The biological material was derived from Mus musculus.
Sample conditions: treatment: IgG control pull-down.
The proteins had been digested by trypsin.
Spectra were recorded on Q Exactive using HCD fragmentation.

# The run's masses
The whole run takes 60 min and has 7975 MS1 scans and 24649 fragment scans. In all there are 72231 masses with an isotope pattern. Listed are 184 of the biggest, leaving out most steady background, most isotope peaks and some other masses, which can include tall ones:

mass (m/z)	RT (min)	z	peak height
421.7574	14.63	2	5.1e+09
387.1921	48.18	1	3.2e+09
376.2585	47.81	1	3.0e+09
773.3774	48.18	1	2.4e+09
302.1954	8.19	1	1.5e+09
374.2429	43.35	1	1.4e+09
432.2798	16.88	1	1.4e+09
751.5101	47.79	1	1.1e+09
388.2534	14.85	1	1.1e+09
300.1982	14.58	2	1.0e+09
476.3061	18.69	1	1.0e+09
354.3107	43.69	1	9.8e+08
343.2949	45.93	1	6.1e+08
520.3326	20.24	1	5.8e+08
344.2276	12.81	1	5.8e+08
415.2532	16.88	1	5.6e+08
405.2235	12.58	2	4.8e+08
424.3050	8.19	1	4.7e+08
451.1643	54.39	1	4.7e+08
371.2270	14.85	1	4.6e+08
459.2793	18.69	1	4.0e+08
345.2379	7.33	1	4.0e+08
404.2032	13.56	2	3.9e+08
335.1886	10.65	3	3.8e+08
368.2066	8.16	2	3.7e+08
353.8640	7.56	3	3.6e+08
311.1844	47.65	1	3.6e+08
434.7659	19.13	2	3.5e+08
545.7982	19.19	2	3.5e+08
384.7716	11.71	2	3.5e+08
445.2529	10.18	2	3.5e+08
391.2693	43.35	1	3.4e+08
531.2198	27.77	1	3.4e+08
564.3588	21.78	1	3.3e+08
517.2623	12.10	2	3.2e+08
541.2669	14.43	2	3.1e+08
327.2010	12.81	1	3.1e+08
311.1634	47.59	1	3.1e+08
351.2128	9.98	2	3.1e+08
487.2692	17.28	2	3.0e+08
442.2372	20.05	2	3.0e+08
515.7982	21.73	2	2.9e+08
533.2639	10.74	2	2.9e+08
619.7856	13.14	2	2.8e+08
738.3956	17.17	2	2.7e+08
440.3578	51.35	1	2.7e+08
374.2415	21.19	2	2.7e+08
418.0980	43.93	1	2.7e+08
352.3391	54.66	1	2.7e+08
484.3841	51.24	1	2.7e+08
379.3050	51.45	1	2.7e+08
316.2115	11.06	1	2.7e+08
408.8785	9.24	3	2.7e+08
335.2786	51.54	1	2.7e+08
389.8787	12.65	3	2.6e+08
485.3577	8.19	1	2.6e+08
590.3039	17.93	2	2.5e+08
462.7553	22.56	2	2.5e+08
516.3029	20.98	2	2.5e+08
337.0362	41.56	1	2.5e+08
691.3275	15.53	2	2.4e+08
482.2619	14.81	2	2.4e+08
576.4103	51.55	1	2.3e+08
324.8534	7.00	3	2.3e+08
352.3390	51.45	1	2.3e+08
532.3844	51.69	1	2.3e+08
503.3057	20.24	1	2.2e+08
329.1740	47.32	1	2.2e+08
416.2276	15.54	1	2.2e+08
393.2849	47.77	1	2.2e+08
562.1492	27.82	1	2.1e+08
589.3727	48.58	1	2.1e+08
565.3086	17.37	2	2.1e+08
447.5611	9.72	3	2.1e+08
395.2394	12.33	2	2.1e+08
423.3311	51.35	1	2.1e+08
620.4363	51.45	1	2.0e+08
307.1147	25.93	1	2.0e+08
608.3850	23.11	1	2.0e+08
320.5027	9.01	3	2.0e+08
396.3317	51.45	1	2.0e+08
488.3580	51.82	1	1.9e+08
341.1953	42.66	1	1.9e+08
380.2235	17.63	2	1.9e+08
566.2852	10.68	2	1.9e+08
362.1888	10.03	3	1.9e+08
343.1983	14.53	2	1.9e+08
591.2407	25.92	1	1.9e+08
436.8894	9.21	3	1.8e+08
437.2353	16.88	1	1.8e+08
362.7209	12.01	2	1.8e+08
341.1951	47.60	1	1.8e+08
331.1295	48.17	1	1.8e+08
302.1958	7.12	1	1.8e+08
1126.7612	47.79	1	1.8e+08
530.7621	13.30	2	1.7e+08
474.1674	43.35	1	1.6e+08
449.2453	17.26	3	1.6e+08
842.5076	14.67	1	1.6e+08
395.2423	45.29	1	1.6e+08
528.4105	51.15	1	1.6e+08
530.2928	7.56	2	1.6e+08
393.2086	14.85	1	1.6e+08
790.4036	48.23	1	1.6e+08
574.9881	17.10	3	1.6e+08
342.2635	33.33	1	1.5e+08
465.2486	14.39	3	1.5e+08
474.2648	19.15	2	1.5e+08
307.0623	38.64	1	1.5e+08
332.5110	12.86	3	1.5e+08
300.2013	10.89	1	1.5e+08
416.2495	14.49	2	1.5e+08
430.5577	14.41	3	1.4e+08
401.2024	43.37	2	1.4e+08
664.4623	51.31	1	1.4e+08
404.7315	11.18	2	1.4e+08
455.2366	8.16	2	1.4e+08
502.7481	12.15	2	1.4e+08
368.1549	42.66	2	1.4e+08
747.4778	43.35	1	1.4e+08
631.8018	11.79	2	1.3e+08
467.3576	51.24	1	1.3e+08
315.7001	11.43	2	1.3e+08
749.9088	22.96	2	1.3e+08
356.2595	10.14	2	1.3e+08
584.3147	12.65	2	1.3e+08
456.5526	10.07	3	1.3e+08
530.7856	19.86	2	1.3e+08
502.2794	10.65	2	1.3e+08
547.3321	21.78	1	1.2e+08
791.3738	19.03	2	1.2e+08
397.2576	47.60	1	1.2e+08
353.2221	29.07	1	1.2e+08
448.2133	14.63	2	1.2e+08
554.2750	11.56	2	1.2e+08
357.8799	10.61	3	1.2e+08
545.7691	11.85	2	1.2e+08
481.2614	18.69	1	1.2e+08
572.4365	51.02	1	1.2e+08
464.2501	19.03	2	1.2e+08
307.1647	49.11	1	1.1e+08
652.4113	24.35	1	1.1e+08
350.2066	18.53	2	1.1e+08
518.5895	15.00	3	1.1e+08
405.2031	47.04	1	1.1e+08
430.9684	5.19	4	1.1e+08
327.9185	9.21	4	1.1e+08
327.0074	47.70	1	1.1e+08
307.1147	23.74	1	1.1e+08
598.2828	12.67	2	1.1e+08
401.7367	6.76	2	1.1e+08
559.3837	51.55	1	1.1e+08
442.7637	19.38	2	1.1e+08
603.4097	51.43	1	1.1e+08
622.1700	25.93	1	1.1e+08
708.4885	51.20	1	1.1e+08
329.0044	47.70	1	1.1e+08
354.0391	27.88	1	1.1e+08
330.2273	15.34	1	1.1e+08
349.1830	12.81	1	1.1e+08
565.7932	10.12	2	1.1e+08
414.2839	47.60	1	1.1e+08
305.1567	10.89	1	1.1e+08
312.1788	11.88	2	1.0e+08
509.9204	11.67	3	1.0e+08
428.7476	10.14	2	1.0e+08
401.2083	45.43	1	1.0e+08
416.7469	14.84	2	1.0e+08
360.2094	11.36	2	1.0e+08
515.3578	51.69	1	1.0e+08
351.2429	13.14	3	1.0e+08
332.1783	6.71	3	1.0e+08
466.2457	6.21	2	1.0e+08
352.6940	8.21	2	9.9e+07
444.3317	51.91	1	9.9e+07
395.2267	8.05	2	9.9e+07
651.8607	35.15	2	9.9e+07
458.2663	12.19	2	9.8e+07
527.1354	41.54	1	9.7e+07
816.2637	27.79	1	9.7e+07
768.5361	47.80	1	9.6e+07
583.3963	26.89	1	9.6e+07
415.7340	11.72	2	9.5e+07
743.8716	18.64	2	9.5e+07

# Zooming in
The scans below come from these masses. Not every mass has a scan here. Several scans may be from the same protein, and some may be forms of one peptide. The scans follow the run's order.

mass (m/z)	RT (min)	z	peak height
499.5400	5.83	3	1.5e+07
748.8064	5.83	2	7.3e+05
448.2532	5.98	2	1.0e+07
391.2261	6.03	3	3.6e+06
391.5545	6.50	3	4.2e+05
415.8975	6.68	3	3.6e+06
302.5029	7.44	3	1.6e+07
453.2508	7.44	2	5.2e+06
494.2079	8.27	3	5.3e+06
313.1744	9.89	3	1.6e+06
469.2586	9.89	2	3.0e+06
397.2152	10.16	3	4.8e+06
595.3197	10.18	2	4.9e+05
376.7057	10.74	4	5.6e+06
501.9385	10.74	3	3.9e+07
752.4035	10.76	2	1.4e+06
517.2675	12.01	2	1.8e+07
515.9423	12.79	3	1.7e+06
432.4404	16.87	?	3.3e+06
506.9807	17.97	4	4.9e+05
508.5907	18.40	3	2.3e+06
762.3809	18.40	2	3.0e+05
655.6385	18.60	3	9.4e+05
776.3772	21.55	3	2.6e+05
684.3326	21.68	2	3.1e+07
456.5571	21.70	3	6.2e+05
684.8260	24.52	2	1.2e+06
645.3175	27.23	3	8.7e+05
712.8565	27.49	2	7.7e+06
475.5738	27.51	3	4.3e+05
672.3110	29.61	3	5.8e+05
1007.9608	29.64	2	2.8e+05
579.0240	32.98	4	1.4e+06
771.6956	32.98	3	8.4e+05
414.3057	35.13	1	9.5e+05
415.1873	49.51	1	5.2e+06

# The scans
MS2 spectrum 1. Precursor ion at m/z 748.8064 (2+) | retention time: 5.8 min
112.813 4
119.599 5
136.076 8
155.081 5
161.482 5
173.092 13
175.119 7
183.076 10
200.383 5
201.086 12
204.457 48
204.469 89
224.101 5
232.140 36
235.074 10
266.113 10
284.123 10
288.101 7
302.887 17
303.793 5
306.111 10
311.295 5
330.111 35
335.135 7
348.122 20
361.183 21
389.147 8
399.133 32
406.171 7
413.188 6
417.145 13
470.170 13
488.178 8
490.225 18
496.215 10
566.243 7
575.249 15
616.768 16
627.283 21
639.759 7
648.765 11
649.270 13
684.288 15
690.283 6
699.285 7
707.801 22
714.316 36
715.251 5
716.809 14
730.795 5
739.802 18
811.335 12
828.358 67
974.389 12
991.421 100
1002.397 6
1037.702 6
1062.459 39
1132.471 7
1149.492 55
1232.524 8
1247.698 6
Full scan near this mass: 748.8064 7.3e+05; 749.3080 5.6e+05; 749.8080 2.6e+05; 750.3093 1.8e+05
Peptide matches:
  EAM[Oxidation]SAYNSHEEGR (high)
Fragment ions: 136.076: immonium Y, 173.092: a2, 175.119: y1, 183.076: b2-18, 201.086: b2, 232.140: y2, 235.074: M[Oxidation]S internal, 284.123: b3-64, 288.101: AM[Oxidation]S-18 internal, 306.111: AM[Oxidation]S internal, 330.111: b3-18, 348.122: b3, 361.183: y3, 406.171: y7-17^2, 417.145: b4-18, 488.178: b5-18, 490.225: y4, 496.215: y8^2, 566.243: y10-18^2, 575.249: y10^2, 616.768: y11-64^2, 627.283: y5, 639.759: y11-18^2, 648.765: y11^2, 649.270: y11^2+i, 684.288: y12^2, 714.316: y6, 716.809: precursor-64^2, 739.802: precursor-18^2, 811.335: y7-17, 828.358: y7, 974.389: y8-17, 991.421: y8, 1062.459: y9, 1132.471: y10-17, 1149.492: y10, 1232.524: y11-64

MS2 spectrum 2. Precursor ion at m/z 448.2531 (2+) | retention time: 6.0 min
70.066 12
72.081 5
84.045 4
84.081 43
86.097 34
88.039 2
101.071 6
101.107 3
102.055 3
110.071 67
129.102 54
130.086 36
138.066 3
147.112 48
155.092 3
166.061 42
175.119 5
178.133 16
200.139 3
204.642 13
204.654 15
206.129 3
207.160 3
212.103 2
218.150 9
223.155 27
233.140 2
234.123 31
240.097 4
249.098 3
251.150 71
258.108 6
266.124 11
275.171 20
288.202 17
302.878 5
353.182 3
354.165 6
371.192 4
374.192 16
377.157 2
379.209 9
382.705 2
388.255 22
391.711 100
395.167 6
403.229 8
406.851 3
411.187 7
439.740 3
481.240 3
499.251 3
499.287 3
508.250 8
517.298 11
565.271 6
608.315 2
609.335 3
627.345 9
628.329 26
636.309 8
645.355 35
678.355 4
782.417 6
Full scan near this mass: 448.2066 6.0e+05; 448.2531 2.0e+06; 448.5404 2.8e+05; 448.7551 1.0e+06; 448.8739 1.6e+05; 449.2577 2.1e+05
Peptide matches:
  LHQELGAK (high)
Fragment ions: 84.045: immonium E-18, 84.081: immonium K-17, 86.097: immonium L/I, 101.071: immonium Q, 101.107: immonium K, 102.055: immonium E, 110.071: immonium H, 129.102: y1-18, 130.086: y1-17, 147.112: y1, 200.139: y2-18, 218.150: y2, 223.155: a2, 233.140: b2-18, 240.097: QE-18 internal, 251.150: b2, 258.108: QE internal, 266.124: HQ internal, 275.171: y3, 353.182: QEL-18 internal, 371.192: QEL internal, 377.157: HQE-18 internal, 379.209: b3, 382.705: y7-18^2, 388.255: y4, 391.711: y7^2, 395.167: HQE internal, 439.740: precursor-17^2, 499.287: y5-18, 508.250: b4, 517.298: y5, 627.345: y6-18, 628.329: y6-17, 645.355: y6, 678.355: b6, 782.417: y7

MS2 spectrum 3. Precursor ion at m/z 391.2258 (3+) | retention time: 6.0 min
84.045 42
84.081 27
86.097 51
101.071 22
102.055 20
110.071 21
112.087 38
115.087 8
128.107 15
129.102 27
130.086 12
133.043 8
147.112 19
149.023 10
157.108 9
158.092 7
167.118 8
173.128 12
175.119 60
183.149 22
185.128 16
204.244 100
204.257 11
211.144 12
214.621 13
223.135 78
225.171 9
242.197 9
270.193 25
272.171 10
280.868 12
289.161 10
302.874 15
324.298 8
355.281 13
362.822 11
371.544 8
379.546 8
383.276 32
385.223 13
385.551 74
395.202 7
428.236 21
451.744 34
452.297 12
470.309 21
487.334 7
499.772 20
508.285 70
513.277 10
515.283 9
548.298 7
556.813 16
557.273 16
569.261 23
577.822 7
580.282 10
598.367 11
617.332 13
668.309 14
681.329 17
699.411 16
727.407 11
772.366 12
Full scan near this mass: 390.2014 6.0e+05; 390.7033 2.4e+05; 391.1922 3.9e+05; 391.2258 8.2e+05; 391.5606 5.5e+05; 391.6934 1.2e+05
Peptide matches:
  RLLSQENRR (high)
Fragment ions: 84.045: immonium E-18, 86.097: immonium L/I, 101.071: immonium Q, 102.055: immonium E, 112.087: immonium R-17, 157.108: y1-18, 158.092: y1-17, 175.119: y1, 214.621: y3-17^2, 223.135: y3^2, 242.197: a2, 270.193: b2, 355.281: a3, 383.276: b3, 385.223: precursor-18^3, 385.551: precursor-17^3, 395.202: y6^2, 428.236: y3-17, 451.744: y7^2, 452.297: b4-18, 470.309: b4, 499.772: y8-17^2, 508.285: y8^2, 557.273: y4-17, 598.367: b5, 699.411: a6, 727.407: b6, 772.366: y6-17

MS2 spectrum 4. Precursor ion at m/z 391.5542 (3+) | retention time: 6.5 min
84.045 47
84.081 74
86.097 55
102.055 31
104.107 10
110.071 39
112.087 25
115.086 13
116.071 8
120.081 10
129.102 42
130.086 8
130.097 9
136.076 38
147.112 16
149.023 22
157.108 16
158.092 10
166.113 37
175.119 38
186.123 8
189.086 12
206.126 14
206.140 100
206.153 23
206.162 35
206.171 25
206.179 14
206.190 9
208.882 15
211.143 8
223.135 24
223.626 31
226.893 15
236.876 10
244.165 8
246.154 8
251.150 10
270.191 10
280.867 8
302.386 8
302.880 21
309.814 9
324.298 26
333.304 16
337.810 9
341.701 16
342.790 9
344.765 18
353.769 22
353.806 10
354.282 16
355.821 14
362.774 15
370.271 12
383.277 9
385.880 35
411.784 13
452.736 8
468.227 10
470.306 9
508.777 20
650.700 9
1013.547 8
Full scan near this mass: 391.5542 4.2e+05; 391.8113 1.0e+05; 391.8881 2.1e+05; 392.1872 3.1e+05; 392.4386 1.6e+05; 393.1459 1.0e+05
Compared with scan 3, this peptide measures about 0.99 Da heavier. The peaks in common include scan 3's b2, b3, b4, y1 and y3^2. Shifted by that mass, divided by the ion's charge: scan 3's y8^2 to 508.777.
Peptide matches:
  RLLSQ[Deamidated]ENRR (low)
  RLLSQEN[Deamidated]RR (low)
The site of the modification is ambiguous.
Fragment ions for the first candidate: 84.045: immonium E-18, 86.097: immonium L/I, 102.055: immonium E, 112.087: immonium R-17, 157.108: y1-18, 158.092: y1-17, 166.113: y2^2, 175.119: y1, 223.135: y3^2, 270.191: b2, 383.277: b3, 385.880: precursor-17^3, 470.306: b4, 508.777: y8^2

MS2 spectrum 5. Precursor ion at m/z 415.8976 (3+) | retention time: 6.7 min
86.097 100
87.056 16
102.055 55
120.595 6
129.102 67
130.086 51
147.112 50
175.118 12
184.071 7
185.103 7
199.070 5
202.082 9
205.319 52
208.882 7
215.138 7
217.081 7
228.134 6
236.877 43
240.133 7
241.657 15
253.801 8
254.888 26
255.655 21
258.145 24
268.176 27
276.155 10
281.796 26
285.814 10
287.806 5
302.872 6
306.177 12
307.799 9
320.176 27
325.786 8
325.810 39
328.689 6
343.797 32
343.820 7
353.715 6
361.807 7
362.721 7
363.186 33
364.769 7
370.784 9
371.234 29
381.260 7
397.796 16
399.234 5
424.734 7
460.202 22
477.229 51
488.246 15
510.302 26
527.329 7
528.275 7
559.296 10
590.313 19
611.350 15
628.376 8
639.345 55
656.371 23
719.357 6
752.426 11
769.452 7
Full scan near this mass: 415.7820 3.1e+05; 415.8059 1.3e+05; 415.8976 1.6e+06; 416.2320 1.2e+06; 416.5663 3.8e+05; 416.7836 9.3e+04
Peptide matches:
  KRLEELNSEK (high)
Fragment ions: 86.097: immonium L/I, 87.056: immonium N, 102.055: immonium E, 129.102: y1-18, 130.086: y1-17, 147.112: y1, 184.071: NS-18 internal, 199.070: SE-18 internal, 202.082: NS internal, 217.081: SE internal, 228.134: LN internal, 255.655: b4-17^2, 258.145: y2-18, 268.176: b2-17, 276.155: y2, 320.176: b5-17^2, 328.689: b5^2, 363.186: y3, 381.260: b3-17, 399.234: RLE internal, 460.202: y4-17, 477.229: y4, 510.302: b4-17, 527.329: b4, 528.275: RLEE internal, 559.296: y9^2, 590.313: y5, 628.376: a5, 639.345: b5-17, 656.371: b5, 719.357: y6, 752.426: b6-17, 769.452: b6

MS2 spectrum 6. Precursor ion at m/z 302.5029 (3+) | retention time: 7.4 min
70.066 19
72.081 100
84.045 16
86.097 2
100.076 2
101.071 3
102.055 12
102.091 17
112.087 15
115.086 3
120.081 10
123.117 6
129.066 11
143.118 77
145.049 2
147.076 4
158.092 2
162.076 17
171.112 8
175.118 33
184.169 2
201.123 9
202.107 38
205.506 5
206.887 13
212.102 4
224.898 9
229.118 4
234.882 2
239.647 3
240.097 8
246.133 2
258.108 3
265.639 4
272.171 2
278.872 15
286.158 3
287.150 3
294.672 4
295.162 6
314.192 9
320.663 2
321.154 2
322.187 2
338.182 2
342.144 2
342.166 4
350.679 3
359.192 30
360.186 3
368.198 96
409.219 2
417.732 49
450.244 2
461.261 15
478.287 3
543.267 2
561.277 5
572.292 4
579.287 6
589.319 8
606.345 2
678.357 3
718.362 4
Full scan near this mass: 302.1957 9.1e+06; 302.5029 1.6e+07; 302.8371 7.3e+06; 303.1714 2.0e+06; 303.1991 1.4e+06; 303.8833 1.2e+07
Peptide matches:
  AVEQFRR (high)
Fragment ions: 72.081: immonium V, 84.045: immonium E-18, 101.071: immonium Q, 102.055: immonium E, 112.087: immonium R-17, 120.081: immonium F, 143.118: a2, 158.092: y1-17, 171.112: b2, 175.118: y1, 201.123: VE-28 internal, 229.118: VE internal, 239.647: y3^2, 240.097: EQ-18 internal, 258.108: EQ internal, 295.162: y4-17^2, 314.192: y2-17, 359.192: y5-18^2, 368.198: y5^2, 409.219: y6-17^2, 417.732: y6^2, 461.261: y3-17, 478.287: y3, 561.277: EQFR internal, 589.319: y4-17, 606.345: y4, 718.362: y5-17

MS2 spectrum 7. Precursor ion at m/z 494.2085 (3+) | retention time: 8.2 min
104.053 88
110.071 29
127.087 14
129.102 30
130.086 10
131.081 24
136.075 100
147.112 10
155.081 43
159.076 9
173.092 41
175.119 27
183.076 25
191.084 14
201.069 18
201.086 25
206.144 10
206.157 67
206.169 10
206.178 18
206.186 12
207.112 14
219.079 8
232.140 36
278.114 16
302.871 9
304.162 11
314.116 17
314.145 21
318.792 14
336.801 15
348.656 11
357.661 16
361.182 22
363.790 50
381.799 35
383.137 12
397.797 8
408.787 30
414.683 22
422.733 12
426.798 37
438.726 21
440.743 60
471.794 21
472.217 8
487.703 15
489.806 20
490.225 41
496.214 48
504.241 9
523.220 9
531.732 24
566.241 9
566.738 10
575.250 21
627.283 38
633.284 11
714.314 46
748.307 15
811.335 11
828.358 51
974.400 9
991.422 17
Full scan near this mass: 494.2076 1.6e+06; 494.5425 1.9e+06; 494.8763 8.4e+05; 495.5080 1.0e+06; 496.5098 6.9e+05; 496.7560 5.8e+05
Compared with scan 1, the neutral mass is about 15.99 Da lighter. Shared peaks include scan 1's y3, y4, y5, y6, y7, y8, y8^2 and y10^2.
Peptide matches:
  EAMSAYNSHEEGR (high)
Fragment ions: 104.053: immonium M, 110.071: immonium H, 131.081: SA-28 internal, 136.075: immonium Y, 159.076: SA internal, 173.092: a2, 175.119: y1, 183.076: b2-18, 191.084: MS-28 internal, 201.069: MS-18 internal, 201.086: b2, 219.079: MS internal, 232.140: y2, 278.114: YN internal, 314.116: b3-18, 314.145: y5^2, 348.656: y6-18^2, 357.661: y6^2, 361.182: y3, 414.683: y7^2, 472.217: y4-18, 487.703: y8-17^2, 490.225: y4, 496.214: y8^2, 523.220: y9-17^2, 531.732: y9^2, 566.241: y10-18^2, 566.738: y10-17^2, 575.250: y10^2, 627.283: y5, 714.314: y6, 811.335: y7-17, 828.358: y7, 974.400: y8-17, 991.422: y8

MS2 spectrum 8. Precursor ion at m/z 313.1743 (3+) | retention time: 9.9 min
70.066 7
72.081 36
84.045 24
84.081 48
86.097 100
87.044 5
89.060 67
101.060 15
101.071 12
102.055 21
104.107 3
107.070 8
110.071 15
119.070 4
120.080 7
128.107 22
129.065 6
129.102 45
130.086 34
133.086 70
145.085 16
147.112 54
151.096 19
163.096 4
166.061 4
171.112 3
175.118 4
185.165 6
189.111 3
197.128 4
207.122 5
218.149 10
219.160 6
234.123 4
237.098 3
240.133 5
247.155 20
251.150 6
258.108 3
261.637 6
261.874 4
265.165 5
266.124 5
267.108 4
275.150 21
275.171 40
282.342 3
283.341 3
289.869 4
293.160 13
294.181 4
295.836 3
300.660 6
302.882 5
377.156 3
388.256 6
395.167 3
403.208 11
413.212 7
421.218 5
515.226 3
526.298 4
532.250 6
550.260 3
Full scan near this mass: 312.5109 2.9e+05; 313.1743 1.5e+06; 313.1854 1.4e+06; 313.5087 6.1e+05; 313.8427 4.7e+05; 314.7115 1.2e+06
Compared with scan 2, this peptide measures about 42.01 Da heavier. The peaks in common include scan 2's y1, y2, y3 and y4. Moved by the same mass: that scan's b2 to 293.160, b3 to 421.218, b4 to 550.260.
Peptide matches:
  [Acetyl]-LHQELGAK (fairly high)
Fragment ions: 84.045: immonium E-18, 84.081: immonium K-17, 86.097: immonium L/I, 101.071: immonium Q, 102.055: immonium E, 110.071: immonium H, 128.107: a1, 129.102: y1-18, 130.086: y1-17, 147.112: y1, 218.149: y2, 265.165: a2, 275.150: b2-18, 275.171: y3, 293.160: b2, 377.156: HQE-18 internal, 388.256: y4, 395.167: HQE internal, 403.208: b3-18, 421.218: b3, 532.250: b4-18, 550.260: b4

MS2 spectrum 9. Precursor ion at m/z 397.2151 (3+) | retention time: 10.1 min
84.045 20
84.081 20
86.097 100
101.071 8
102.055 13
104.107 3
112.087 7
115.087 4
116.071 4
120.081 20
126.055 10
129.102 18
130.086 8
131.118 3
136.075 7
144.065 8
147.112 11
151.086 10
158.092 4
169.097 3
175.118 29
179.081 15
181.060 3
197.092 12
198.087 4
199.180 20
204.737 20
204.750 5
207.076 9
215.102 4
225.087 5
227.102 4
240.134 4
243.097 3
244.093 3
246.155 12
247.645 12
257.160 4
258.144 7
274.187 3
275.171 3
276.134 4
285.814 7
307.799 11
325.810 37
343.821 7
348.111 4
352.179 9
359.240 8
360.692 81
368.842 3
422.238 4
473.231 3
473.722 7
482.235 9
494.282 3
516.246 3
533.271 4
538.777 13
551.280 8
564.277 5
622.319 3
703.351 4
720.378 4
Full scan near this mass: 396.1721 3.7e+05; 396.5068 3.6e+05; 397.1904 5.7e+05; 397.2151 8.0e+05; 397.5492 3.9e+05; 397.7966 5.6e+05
Peptide matches:
  IIQDPEYRR (high)
Fragment ions: 84.045: immonium E-18, 86.097: immonium L/I, 101.071: immonium Q, 102.055: immonium E, 112.087: immonium R-17, 136.075: immonium Y, 158.092: y1-17, 175.118: y1, 199.180: a2, 227.102: PE internal, 244.093: QD internal, 247.645: y3^2, 352.179: y5-17^2, 360.692: y5^2, 473.231: y7-18^2, 473.722: y7-17^2, 482.235: y7^2, 494.282: y3, 538.777: y8^2, 703.351: y5-17, 720.378: y5

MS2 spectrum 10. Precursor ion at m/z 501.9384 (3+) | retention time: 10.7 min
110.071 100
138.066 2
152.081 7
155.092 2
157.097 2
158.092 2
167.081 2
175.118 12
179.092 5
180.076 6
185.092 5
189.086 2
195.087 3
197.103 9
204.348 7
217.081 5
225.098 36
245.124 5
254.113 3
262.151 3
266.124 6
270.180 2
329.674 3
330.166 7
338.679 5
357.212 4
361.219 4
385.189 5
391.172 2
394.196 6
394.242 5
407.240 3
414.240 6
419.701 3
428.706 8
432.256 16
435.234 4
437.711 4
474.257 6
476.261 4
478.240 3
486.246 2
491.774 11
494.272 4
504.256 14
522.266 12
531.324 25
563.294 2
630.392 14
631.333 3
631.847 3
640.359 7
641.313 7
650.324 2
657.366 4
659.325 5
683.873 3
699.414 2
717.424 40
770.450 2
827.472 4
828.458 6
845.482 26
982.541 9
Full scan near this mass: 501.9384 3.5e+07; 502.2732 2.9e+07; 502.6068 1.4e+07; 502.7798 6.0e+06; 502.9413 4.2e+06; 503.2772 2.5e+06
Peptide matches:
  HSPSIHQSVVAVSR (high)
Fragment ions: 110.071: immonium H, 157.097: SP-28 internal, 158.092: y1-17, 167.081: SP-18 internal, 175.118: y1, 185.092: SP internal, 197.103: a2, 225.098: b2, 245.124: y2-17, 262.151: y2, 266.124: HQ internal, 270.180: VVA internal, 330.166: b6^2, 357.212: SVVA internal, 361.219: y3, 385.189: b7-18^2, 391.172: b4-18, 394.196: b7^2, 428.706: b8-18^2, 432.256: y4, 435.234: PSIH internal, 437.711: b8^2, 478.240: b9-18^2, 491.774: y9^2, 494.272: a5, 504.256: b5-18, 522.266: b5, 531.324: y5, 563.294: b11-18^2, 630.392: y6, 631.333: a6, 631.847: y12-17^2, 640.359: y12^2, 641.313: b6-18, 650.324: PSIHQS internal, 659.325: b6, 683.873: y13^2, 699.414: y7-18, 717.424: y7, 827.472: y8-18, 828.458: y8-17, 845.482: y8, 982.541: y9

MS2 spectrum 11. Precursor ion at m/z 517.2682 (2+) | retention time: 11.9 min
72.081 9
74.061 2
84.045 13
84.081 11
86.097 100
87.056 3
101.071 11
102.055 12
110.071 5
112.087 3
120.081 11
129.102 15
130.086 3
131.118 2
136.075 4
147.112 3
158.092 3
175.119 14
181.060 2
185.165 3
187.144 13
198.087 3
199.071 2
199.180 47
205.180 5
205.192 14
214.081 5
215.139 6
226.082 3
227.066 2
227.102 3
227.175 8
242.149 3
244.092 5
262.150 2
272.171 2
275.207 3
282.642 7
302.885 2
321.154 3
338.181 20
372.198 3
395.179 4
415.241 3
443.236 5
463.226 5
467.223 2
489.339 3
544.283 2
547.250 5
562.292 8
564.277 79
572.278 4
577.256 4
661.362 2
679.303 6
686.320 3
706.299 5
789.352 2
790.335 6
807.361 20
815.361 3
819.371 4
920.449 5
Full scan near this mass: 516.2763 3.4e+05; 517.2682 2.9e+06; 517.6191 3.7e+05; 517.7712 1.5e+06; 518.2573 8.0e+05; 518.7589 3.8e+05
Relative to scan 9, this peptide measures about 156.10 Da lighter. Recurring here: that scan's y1. Shifted by that mass, divided by the ion's charge: scan 9's y3 to 338.181 (y2 here), y5 to 564.277 (y4 here), y5^2 to 282.642 (y4^2 here).
Peptide matches:
  IIQDPEYR (high)
Fragment ions: 84.045: immonium E-18, 86.097: immonium L/I, 101.071: immonium Q, 102.055: immonium E, 112.087: immonium R-17, 136.075: immonium Y, 158.092: y1-17, 175.119: y1, 199.180: a2, 227.102: PE internal, 227.175: b2, 242.149: IQ internal, 244.092: QD internal, 282.642: y4^2, 321.154: y2-17, 338.181: y2, 395.179: y6-18^2, 467.223: y3, 547.250: y4-17, 564.277: y4, 679.303: y5, 789.352: y6-18, 790.335: y6-17, 807.361: y6, 920.449: y7

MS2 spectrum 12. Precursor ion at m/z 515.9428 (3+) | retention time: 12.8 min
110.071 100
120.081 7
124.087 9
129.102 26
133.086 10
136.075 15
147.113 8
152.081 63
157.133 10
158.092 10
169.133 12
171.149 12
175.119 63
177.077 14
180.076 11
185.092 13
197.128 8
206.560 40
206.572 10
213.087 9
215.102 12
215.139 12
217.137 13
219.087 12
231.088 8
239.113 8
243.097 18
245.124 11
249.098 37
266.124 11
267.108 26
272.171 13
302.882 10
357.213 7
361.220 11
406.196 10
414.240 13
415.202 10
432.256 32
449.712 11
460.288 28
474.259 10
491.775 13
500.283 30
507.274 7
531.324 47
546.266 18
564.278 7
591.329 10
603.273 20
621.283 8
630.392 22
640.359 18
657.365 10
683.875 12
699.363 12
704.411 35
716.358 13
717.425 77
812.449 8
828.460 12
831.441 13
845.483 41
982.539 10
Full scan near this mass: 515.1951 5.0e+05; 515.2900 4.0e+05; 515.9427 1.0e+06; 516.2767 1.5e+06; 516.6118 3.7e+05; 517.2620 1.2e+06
Relative to scan 10, this peptide measures about 42.01 Da heavier. Recurring here: scan 10's y5, y6, y7, y8, y9, y9^2, y12^2 and y13^2. Shifted by that mass, divided by the ion's charge: that scan's b2 to 267.108, b5 to 564.278, b7^2 to 415.202.
Peptide matches:
  [Acetyl]-HSPSIHQSVVAVSR (fairly high)
Fragment ions: 110.071: immonium H, 152.081: a1, 158.092: y1-17, 175.119: y1, 180.076: b1, 185.092: SP internal, 239.113: a2, 245.124: y2-17, 249.098: b2-18, 266.124: HQ internal, 267.108: b2, 357.213: SVVA internal, 361.220: y3, 406.196: b7-18^2, 415.202: b7^2, 432.256: y4, 449.712: b8-18^2, 491.775: y9^2, 531.324: y5, 546.266: b5-18, 564.278: b5, 630.392: y6, 640.359: y12^2, 683.875: y13^2, 717.425: y7, 828.460: y8-17, 845.483: y8, 982.539: y9

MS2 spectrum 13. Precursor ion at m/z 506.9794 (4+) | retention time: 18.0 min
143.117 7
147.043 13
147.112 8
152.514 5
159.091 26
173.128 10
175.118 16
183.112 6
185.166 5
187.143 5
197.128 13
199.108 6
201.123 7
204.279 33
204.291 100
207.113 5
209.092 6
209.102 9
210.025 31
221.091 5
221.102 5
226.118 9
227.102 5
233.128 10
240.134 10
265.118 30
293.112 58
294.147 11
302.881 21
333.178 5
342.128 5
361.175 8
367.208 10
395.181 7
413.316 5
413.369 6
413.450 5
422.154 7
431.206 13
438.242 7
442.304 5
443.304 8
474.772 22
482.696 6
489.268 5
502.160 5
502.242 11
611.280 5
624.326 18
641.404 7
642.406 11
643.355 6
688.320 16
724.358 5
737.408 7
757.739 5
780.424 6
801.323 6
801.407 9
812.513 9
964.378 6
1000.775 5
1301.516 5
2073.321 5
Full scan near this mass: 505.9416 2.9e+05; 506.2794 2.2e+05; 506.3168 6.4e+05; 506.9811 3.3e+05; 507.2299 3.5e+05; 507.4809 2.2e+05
Peptide matches:
  YGNKPEDC[Carbamidomethyl]PYLWAHM[Oxidation]K (high)
Fragment ions: 147.112: y1, 159.091: immonium W, 221.091: b2, 294.147: y2, 367.208: y3-64, 431.206: y3, 438.242: y4-64, 482.696: b8^2, 502.242: y4, 611.280: y9^2, 624.326: y5-64, 688.320: y5, 737.408: y6-64, 801.407: y6, 964.378: b8

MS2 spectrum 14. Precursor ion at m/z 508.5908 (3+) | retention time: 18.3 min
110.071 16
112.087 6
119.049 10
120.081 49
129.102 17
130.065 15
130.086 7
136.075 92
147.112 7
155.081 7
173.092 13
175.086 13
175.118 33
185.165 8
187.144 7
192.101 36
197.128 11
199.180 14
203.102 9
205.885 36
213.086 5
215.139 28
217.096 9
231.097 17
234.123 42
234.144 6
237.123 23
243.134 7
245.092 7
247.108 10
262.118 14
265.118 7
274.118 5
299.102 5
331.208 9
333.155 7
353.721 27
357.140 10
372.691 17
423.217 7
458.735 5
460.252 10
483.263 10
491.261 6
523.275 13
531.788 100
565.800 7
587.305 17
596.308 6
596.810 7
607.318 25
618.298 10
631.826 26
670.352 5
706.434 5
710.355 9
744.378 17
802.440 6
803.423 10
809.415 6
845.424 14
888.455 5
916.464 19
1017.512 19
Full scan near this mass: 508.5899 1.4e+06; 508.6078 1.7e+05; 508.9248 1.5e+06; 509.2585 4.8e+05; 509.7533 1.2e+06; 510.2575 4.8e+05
Peptide matches:
  NFAEPGSDVYLRR (high)
Fragment ions: 112.087: immonium R-17, 120.081: immonium F, 136.075: immonium Y, 155.081: PG internal, 175.118: y1, 234.123: a2, 245.092: b2-17, 262.118: b2, 333.155: b3, 353.721: y5^2, 357.140: PGSD internal, 483.263: y8^2, 523.275: y9-17^2, 531.788: y9^2, 587.305: y10-18^2, 596.308: y10^2, 596.810: y10^2+i, 631.826: y11^2, 706.434: y5

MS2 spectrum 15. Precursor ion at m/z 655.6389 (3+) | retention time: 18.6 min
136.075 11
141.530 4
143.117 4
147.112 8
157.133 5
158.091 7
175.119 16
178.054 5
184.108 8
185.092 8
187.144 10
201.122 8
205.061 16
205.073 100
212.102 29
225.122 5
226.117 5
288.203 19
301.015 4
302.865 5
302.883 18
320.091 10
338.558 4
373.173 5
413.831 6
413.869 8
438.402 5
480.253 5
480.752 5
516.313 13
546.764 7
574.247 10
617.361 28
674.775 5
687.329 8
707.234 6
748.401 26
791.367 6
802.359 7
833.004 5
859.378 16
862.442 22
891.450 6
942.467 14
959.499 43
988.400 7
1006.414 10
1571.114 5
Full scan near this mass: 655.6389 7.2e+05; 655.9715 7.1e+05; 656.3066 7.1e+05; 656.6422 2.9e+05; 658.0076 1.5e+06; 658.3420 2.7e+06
Peptide matches:
  KDENSIN[Deamidated]GM[Oxidation]PNMTVELR (high)
Fragment ions: 158.091: y1-17, 175.119: y1, 184.108: PN-28 internal, 201.122: SI internal, 212.102: PN internal, 226.117: b2-18, 288.203: y2, 320.091: N[Deamidated]GM[Oxidation] internal, 373.173: b3, 480.253: y8^2, 480.752: y8^2+i, 516.313: y4, 574.247: b5, 617.361: y5, 674.775: b12^2, 687.329: b6, 748.401: y6, 802.359: b7, 859.378: b8, 862.442: y7, 942.467: y8-17, 959.499: y8, 988.400: b9-18, 1006.414: b9

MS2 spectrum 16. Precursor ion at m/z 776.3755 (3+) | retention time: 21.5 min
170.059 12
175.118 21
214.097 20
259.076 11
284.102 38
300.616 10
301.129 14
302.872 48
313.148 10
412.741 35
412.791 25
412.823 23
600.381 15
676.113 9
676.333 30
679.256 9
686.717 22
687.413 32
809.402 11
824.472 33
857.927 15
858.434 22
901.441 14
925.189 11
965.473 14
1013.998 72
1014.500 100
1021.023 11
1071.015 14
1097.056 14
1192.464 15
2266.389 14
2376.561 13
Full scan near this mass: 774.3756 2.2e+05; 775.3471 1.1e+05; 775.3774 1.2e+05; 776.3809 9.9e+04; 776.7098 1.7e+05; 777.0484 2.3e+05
Peptide matches:
  WNPGASPADTGDVNVHSGIIAAR + a sodium ion in place of a proton (+21.982 Da) (site open) (low)
Fragment ions: 175.118: y1, 284.102: b2-17, 301.129: b2, 313.148: PGAS internal, 412.741: y8^2, 600.381: y6, 676.333: y21^3, 687.413: y7, 809.402: y16^2, 824.472: y8, 857.927: y17^2, 858.434: y17^2+i, 901.441: y18^2, 965.473: y20^2, 1013.998: y21^2, 1014.500: y21^2+i, 1071.015: y22^2

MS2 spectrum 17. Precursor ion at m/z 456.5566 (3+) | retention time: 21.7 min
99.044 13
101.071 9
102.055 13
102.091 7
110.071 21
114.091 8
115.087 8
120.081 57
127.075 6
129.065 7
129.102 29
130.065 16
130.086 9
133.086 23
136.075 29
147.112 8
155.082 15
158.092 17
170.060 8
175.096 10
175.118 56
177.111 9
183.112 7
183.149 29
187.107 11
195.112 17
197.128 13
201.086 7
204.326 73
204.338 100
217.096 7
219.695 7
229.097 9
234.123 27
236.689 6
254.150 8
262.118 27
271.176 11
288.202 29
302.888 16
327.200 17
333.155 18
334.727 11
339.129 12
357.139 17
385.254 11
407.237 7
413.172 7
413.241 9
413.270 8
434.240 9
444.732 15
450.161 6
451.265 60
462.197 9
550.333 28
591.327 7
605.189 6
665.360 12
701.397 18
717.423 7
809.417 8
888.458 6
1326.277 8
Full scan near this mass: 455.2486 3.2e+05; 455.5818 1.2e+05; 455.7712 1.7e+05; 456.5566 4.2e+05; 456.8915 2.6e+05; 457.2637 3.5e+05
Compared with scan 14, the neutral mass is about 156.10 Da lighter. Shared peaks include that scan's b2, b3 and y1. Moved by the same mass: scan 14's y5 to 550.333 (y4 here).
Peptide matches:
  NFAEPGSDVYLR (high)
Fragment ions: 102.055: immonium E, 120.081: immonium F, 136.075: immonium Y, 158.092: y1-17, 175.118: y1, 234.123: a2, 262.118: b2, 271.176: y2-17, 288.202: y2, 333.155: b3, 357.139: PGSD internal, 434.240: y3-17, 444.732: y8-18^2, 451.265: y3, 462.197: b4, 550.333: y4, 665.360: y5, 809.417: y7, 888.458: y8-18

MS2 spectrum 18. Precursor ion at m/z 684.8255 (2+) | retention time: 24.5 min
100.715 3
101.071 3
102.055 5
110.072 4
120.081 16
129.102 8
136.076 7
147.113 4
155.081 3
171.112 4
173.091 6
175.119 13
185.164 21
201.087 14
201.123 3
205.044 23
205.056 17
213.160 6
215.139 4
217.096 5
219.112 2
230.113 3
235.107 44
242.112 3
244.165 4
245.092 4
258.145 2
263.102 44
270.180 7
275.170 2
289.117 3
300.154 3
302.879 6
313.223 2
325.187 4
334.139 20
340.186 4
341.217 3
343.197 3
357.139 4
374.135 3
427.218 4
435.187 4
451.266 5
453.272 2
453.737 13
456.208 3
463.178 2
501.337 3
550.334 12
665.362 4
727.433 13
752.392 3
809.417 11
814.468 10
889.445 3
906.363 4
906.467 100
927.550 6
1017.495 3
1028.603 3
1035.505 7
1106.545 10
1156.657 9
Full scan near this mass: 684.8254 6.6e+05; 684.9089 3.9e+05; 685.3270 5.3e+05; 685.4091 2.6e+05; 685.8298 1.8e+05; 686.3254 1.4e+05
Compared with scan 17, this peptide measures about 0.99 Da heavier. Recurring here: that scan's y1, y3, y4, y5 and y7. Moved by the same mass: scan 17's b2 to 263.102, b3 to 334.139, b4 to 463.178.
Peptide matches:
  N[Deamidated]FAEPGSDVYLR (high)
Fragment ions: 102.055: immonium E, 120.081: immonium F, 136.076: immonium Y, 155.081: PG internal, 173.091: AE-28 internal, 175.119: y1, 201.087: AE internal, 219.112: FA internal, 235.107: a2, 242.112: PGS internal, 245.092: b2-18, 263.102: b2, 334.139: b3, 357.139: PGSD internal, 435.187: a4, 451.266: y3, 453.737: y8^2, 456.208: PGSDV internal, 463.178: b4, 550.334: y4, 665.362: y5, 752.392: y6, 809.417: y7, 889.445: y8-17, 906.467: y8, 1017.495: y9-18, 1035.505: y9, 1106.545: y10

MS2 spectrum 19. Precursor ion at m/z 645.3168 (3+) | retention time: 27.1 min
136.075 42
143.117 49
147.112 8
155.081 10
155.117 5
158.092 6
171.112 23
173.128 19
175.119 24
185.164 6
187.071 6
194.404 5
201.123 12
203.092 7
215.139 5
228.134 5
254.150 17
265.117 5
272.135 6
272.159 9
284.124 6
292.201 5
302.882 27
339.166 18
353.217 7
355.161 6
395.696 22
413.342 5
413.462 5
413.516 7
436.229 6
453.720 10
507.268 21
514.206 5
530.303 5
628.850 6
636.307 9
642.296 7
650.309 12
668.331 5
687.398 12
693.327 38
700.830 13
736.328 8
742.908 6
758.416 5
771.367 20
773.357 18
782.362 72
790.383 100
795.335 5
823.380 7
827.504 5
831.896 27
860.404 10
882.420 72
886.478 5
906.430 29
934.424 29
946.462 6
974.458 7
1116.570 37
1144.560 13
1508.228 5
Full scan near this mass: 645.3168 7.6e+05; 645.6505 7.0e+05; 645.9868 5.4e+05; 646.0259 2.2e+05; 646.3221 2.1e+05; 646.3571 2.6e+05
Peptide matches: not identified

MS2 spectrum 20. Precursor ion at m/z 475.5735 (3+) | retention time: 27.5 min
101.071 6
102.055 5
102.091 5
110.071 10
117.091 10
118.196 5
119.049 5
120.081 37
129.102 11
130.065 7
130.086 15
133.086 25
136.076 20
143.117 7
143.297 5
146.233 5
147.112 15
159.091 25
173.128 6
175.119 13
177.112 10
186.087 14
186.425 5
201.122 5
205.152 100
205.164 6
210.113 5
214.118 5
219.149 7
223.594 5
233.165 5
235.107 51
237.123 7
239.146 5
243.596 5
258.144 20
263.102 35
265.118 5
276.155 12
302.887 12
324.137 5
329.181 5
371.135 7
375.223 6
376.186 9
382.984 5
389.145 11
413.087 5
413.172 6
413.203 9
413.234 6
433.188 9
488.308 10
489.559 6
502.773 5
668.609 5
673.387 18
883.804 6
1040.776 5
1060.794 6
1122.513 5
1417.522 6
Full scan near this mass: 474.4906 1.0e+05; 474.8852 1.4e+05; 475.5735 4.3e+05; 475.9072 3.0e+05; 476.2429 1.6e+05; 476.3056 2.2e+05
Peptide matches:
  YTWSDVGQLVEK (high)
Fragment ions: 101.071: immonium Q, 102.055: immonium E, 129.102: y1-18, 130.086: y1-17, 136.076: immonium Y, 147.112: y1, 159.091: immonium W, 237.123: a2, 258.144: y2-18, 265.118: b2, 276.155: y2, 371.135: WSD-18 internal, 375.223: y3, 389.145: WSD internal, 433.188: b3-18, 488.308: y4, 673.387: y6

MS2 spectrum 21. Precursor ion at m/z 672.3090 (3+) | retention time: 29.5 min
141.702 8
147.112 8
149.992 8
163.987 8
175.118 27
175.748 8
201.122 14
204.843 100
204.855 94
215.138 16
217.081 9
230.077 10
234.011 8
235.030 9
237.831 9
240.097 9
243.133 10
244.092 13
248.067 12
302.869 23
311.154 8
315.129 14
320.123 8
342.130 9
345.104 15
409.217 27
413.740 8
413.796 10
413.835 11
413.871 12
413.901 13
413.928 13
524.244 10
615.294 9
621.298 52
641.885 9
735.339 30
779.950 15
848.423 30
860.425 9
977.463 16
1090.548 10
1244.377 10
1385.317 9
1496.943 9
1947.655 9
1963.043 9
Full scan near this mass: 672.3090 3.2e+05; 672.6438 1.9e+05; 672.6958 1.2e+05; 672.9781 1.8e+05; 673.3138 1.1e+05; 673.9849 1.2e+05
Peptide matches:
  SC[Carbamidomethyl]YSLADQLELNPDFSR (high)
Fragment ions: 175.118: y1, 248.067: b2, 311.154: y5^2, 315.129: ADQ internal, 409.217: y3, 524.244: y4, 621.298: y5, 735.339: y6, 848.423: y7, 977.463: y8, 1090.548: y9

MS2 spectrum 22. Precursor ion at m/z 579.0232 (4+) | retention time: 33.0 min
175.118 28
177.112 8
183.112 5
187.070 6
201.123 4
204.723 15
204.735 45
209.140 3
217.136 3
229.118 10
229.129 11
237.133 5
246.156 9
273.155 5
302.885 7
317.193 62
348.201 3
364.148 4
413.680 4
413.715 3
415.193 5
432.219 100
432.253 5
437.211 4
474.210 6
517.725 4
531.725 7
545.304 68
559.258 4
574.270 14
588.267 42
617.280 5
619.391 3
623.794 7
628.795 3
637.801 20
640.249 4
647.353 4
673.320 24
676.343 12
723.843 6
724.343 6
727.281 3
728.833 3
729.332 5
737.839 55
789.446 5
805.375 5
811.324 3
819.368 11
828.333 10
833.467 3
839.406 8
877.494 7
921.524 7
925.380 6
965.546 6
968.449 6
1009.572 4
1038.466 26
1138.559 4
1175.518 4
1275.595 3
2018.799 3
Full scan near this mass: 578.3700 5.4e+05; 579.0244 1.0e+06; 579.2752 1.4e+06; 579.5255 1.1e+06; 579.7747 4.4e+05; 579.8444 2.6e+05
Peptide matches:
  LDNC[Carbamidomethyl]HSTPLHVAEYMLDAAR (high)
Fragment ions: 175.118: y1, 187.070: DA internal, 201.123: a2, 209.140: HV-28 internal, 229.118: b2, 229.129: y2-17, 237.133: HV internal, 246.156: y2, 273.155: y5^2, 317.193: y3, 348.201: PLH internal, 364.148: b6^2, 415.193: y4-17, 432.219: y4, 437.211: HVAE internal, 545.304: y5, 588.267: b10^2, 628.795: b11-18^2, 637.801: b11^2, 640.249: b5, 647.353: PLHVAE internal, 673.320: b12^2, 676.343: y6, 727.281: b6, 728.833: b13-18^2, 729.332: b13-17^2, 737.839: b13^2, 819.368: b14^2, 828.333: b7, 839.406: y7, 925.380: b8, 968.449: y8, 1038.466: b9, 1138.559: y10, 1175.518: b10

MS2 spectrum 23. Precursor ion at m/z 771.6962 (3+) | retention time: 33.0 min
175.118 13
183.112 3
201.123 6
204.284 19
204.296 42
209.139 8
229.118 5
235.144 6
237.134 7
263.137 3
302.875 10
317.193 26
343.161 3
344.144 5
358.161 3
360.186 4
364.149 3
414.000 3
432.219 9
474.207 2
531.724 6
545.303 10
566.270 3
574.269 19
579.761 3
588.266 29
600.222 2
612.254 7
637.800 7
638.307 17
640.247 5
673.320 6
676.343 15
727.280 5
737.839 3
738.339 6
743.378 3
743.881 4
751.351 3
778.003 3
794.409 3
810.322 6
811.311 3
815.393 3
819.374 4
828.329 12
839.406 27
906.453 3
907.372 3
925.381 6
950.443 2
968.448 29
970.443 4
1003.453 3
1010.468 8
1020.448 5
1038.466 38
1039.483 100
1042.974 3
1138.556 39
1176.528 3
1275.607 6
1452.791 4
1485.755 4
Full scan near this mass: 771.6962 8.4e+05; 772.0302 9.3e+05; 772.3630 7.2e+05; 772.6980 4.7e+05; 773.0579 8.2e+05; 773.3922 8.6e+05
Same neutral mass as scan 22, at another charge and at about the same time. Shared peaks include scan 22's y1, y3, y4, y5, y6, y7, y8 and y10.
Peptide matches:
  LDNC[Carbamidomethyl]HSTPLHVAEYMLDAAR (high)
Fragment ions: 175.118: y1, 201.123: a2, 209.139: HV-28 internal, 229.118: b2, 237.134: HV internal, 317.193: y3, 343.161: b3, 364.149: AEY internal, 432.219: y4, 545.303: y5, 588.266: b10^2, 612.254: a5, 637.800: b11^2, 638.307: y11^2, 640.247: b5, 673.320: b12^2, 676.343: y6, 727.280: b6, 737.839: b13^2, 738.339: b13^2+i, 743.378: y13^2, 743.881: y13^2+i, 810.322: b7-18, 819.374: b14^2, 828.329: b7, 839.406: y7, 907.372: b8-18, 925.381: b8, 950.443: y8-18, 968.448: y8, 1010.468: a9, 1020.448: b9-18, 1038.466: b9, 1039.483: y9, 1042.974: y18^2, 1138.556: y10, 1275.607: y11, 1485.755: y13

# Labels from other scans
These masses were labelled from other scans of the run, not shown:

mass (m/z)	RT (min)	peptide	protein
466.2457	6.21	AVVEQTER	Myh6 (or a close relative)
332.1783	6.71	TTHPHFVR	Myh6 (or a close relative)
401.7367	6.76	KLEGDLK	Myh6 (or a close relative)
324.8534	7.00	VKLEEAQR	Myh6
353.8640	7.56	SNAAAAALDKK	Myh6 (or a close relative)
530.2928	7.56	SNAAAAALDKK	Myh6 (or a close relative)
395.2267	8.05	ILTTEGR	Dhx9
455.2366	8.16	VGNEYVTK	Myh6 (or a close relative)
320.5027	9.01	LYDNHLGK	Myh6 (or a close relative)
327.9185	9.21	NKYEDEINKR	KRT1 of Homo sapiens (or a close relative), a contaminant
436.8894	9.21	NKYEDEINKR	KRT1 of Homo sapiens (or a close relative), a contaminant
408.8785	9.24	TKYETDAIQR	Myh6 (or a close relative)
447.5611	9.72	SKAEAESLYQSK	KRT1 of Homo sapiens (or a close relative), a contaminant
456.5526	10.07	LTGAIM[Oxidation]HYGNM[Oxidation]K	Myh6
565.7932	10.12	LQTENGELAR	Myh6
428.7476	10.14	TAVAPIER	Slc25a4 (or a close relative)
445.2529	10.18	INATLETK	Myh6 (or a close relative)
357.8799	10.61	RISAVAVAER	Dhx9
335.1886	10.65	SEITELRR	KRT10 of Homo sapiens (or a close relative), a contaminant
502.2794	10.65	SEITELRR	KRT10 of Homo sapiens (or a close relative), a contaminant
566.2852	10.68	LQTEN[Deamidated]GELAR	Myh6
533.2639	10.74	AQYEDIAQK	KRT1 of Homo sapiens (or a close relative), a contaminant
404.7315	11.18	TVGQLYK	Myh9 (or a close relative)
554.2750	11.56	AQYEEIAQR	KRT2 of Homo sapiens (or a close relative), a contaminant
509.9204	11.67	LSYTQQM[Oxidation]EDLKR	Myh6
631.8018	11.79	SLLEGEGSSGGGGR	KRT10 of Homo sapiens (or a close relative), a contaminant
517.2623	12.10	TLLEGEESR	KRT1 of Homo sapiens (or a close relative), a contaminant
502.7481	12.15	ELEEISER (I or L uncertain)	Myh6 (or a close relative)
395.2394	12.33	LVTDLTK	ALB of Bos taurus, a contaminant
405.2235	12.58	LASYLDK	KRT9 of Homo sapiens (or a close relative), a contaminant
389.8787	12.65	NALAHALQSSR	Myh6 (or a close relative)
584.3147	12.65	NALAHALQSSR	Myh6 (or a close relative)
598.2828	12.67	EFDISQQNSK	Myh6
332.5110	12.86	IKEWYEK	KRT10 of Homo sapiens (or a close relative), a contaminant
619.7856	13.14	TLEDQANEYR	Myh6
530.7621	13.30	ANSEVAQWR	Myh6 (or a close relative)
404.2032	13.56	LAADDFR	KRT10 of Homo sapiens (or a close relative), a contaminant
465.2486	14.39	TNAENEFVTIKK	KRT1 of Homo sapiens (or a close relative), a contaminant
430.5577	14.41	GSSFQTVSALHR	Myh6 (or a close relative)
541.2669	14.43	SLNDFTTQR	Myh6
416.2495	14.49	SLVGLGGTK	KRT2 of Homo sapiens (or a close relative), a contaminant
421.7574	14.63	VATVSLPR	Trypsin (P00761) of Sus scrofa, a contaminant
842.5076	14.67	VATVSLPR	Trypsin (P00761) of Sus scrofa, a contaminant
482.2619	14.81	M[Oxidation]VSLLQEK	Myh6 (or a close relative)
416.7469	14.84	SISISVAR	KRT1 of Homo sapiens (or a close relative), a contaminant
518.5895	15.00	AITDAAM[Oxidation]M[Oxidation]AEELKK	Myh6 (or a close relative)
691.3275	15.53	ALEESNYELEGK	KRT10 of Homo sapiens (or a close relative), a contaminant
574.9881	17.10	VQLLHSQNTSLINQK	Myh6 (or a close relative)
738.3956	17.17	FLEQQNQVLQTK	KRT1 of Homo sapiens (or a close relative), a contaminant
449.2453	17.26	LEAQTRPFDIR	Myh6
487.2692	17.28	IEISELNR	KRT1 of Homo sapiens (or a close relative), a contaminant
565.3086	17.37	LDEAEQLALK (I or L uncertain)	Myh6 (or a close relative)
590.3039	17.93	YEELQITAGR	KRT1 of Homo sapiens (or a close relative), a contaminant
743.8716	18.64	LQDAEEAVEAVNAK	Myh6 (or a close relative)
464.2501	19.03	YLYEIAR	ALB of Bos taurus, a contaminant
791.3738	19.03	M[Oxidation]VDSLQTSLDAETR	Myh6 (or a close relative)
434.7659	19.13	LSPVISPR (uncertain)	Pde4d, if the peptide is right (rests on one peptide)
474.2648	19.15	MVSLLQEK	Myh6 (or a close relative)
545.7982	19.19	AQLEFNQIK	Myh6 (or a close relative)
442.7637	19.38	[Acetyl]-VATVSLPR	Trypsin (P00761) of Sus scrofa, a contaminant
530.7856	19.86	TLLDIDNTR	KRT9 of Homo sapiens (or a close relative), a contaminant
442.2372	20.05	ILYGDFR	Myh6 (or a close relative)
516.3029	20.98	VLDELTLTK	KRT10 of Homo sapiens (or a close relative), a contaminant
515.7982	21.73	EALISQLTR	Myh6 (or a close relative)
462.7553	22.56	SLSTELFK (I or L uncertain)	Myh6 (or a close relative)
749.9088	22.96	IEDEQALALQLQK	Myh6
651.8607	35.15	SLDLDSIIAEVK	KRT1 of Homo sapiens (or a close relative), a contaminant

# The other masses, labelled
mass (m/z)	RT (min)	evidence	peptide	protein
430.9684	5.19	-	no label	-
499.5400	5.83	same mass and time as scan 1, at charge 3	EAM[Oxidation]SAYNSHEEGR	Agl
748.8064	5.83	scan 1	EAM[Oxidation]SAYNSHEEGR	Agl
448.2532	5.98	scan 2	LHQELGAK	Agl
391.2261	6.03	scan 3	RLLSQENRR	Agl
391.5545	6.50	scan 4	RLLSQ[Deamidated]ENRR (site uncertain)	Agl
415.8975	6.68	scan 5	KRLEELNSEK	Agl
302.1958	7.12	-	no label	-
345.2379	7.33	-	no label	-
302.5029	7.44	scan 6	AVEQFRR	Agl
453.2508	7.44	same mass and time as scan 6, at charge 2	AVEQFRR	Agl
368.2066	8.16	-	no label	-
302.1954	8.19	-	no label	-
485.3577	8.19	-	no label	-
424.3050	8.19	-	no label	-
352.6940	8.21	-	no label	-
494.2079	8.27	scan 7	EAMSAYNSHEEGR	Agl
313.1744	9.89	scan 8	[Acetyl]-LHQELGAK	Agl
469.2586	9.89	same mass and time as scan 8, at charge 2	[Acetyl]-LHQELGAK	Agl
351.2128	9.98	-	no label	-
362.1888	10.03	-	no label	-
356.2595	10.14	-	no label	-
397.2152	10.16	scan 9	IIQDPEYRR	Agl
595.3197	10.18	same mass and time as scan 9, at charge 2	IIQDPEYRR	Agl
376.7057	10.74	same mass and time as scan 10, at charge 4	HSPSIHQSVVAVSR	Agl
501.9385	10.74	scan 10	HSPSIHQSVVAVSR	Agl
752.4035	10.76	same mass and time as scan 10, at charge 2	HSPSIHQSVVAVSR	Agl
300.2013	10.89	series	likely a PEG-type polymer or detergent, one of a series 44.026 Da apart in neutral mass	-
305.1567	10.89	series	likely a PEG-type polymer or detergent, one of a series 44.026 Da apart in neutral mass	-
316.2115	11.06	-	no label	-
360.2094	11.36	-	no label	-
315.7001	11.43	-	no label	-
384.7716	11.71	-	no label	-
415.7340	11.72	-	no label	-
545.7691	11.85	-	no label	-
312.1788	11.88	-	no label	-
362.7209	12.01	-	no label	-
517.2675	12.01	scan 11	IIQDPEYR	Agl
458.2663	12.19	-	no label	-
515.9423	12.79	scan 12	[Acetyl]-HSPSIHQSVVAVSR	Agl
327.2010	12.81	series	likely a PEG-type polymer or detergent, one of a series 44.026 Da apart in neutral mass	-
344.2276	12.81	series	likely a PEG-type polymer or detergent, one of a series 44.026 Da apart in neutral mass	-
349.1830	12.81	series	likely a PEG-type polymer or detergent, one of a series 44.026 Da apart in neutral mass	-
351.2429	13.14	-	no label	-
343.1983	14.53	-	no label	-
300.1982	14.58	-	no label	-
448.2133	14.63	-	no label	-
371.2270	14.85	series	likely a PEG-type polymer or detergent, one of a series 44.026 Da apart in neutral mass	-
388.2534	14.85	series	likely a PEG-type polymer or detergent, one of a series 44.026 Da apart in neutral mass	-
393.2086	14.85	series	likely a PEG-type polymer or detergent, one of a series 44.026 Da apart in neutral mass	-
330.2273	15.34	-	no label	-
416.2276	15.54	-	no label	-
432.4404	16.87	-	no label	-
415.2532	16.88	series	likely a PEG-type polymer or detergent, one of a series 44.026 Da apart in neutral mass	-
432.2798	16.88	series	likely a PEG-type polymer or detergent, one of a series 44.026 Da apart in neutral mass	-
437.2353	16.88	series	likely a PEG-type polymer or detergent, one of a series 44.026 Da apart in neutral mass	-
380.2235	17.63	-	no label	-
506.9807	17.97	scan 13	YGNKPEDC[Carbamidomethyl]PYLWAHM[Oxidation]K	Agl
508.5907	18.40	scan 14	NFAEPGSDVYLRR	Agl
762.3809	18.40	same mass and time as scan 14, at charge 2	NFAEPGSDVYLRR	Agl
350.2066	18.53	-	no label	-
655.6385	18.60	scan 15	KDENSIN[Deamidated]GM[Oxidation]PNMTVELR	Agl
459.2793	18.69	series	likely a PEG-type polymer or detergent, one of a series 44.026 Da apart in neutral mass	-
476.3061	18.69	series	likely a PEG-type polymer or detergent, one of a series 44.026 Da apart in neutral mass	-
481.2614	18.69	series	likely a PEG-type polymer or detergent, one of a series 44.026 Da apart in neutral mass	-
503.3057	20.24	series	likely a PEG-type polymer or detergent, one of a series 44.026 Da apart in neutral mass	-
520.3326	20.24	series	likely a PEG-type polymer or detergent, one of a series 44.026 Da apart in neutral mass	-
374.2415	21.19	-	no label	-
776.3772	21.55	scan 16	WNPGASPADTGDVNVHSGIIAAR and a sodium ion in place of a proton (+21.982 Da), position not fixed by the fragments (only a guess)	Agl, if the peptide is right
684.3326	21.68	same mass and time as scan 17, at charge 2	NFAEPGSDVYLR	Agl
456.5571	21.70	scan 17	NFAEPGSDVYLR	Agl
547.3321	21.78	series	likely a PEG-type polymer or detergent, one of a series 44.026 Da apart in neutral mass	-
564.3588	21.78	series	likely a PEG-type polymer or detergent, one of a series 44.026 Da apart in neutral mass	-
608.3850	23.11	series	likely a PEG-type polymer or detergent, one of a series 44.026 Da apart in neutral mass	-
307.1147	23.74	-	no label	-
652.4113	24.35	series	likely a PEG-type polymer or detergent, one of a series 44.026 Da apart in neutral mass	-
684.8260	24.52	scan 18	N[Deamidated]FAEPGSDVYLR	Agl
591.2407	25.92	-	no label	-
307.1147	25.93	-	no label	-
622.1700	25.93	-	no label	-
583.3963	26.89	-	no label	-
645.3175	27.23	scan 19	no label	-
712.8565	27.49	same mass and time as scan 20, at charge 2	YTWSDVGQLVEK	Agl
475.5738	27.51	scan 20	YTWSDVGQLVEK	Agl
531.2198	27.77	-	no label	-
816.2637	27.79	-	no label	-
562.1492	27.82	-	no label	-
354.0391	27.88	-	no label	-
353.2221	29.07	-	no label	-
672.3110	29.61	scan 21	SC[Carbamidomethyl]YSLADQLELNPDFSR	Agl
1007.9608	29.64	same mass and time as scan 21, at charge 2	SC[Carbamidomethyl]YSLADQLELNPDFSR	Agl
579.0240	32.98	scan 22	LDNC[Carbamidomethyl]HSTPLHVAEYMLDAAR	Agl
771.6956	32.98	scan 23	LDNC[Carbamidomethyl]HSTPLHVAEYMLDAAR	Agl
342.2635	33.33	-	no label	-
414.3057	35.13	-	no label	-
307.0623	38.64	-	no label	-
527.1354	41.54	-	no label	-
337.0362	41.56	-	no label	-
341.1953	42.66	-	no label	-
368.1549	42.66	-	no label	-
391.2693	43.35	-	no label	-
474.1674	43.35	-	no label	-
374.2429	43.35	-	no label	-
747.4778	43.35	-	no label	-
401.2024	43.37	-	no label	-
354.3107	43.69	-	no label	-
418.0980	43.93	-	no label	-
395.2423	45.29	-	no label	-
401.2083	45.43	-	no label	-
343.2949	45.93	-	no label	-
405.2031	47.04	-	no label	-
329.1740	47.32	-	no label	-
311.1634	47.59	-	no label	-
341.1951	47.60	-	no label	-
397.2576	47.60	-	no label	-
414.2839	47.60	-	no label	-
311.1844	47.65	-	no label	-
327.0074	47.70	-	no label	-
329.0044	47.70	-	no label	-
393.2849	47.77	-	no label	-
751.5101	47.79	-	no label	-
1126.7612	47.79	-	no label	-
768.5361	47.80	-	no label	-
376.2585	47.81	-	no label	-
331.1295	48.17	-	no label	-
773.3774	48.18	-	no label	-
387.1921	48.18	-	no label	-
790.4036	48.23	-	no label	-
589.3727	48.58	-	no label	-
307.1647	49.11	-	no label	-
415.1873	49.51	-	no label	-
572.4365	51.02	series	likely a PEG-type polymer or detergent, one of a series 44.026 Da apart in neutral mass	-
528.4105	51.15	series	likely a PEG-type polymer or detergent, one of a series 44.026 Da apart in neutral mass	-
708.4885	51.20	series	likely a PEG-type polymer or detergent, one of a series 44.026 Da apart in neutral mass	-
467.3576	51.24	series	likely a PEG-type polymer or detergent, one of a series 44.026 Da apart in neutral mass	-
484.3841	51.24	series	likely a PEG-type polymer or detergent, one of a series 44.026 Da apart in neutral mass	-
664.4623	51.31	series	likely a PEG-type polymer or detergent, one of a series 44.026 Da apart in neutral mass	-
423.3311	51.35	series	likely a PEG-type polymer or detergent, one of a series 44.026 Da apart in neutral mass	-
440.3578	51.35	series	likely a PEG-type polymer or detergent, one of a series 44.026 Da apart in neutral mass	-
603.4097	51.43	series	likely a PEG-type polymer or detergent, one of a series 44.026 Da apart in neutral mass	-
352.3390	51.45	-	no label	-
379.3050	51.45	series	likely a PEG-type polymer or detergent, one of a series 44.026 Da apart in neutral mass	-
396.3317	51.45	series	likely a PEG-type polymer or detergent, one of a series 44.026 Da apart in neutral mass	-
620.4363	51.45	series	likely a PEG-type polymer or detergent, one of a series 44.026 Da apart in neutral mass	-
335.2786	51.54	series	likely a PEG-type polymer or detergent, one of a series 44.026 Da apart in neutral mass	-
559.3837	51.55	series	likely a PEG-type polymer or detergent, one of a series 44.026 Da apart in neutral mass	-
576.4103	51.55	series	likely a PEG-type polymer or detergent, one of a series 44.026 Da apart in neutral mass	-
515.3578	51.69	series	likely a PEG-type polymer or detergent, one of a series 44.026 Da apart in neutral mass	-
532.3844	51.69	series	likely a PEG-type polymer or detergent, one of a series 44.026 Da apart in neutral mass	-
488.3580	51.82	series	likely a PEG-type polymer or detergent, one of a series 44.026 Da apart in neutral mass	-
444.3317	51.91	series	likely a PEG-type polymer or detergent, one of a series 44.026 Da apart in neutral mass	-
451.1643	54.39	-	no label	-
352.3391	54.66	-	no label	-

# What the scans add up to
- Scans 1, 2, 3, 4, 5, 6, 7, 8, 9, 10, 11, 12, 13, 14, 15, 17, 18, 20, 21, 22 and 23: 15 peptides of Glycogen debranching enzyme (Agl, F8VPN4). These scans cover residues 171-187, 192-203, 309-323, 335-343, 376-385, 470-482, 495-510, 525-544, 579-591, 708-715, 735-748 and 791-807 of its 1532 residues. Scan 16 may belong here too.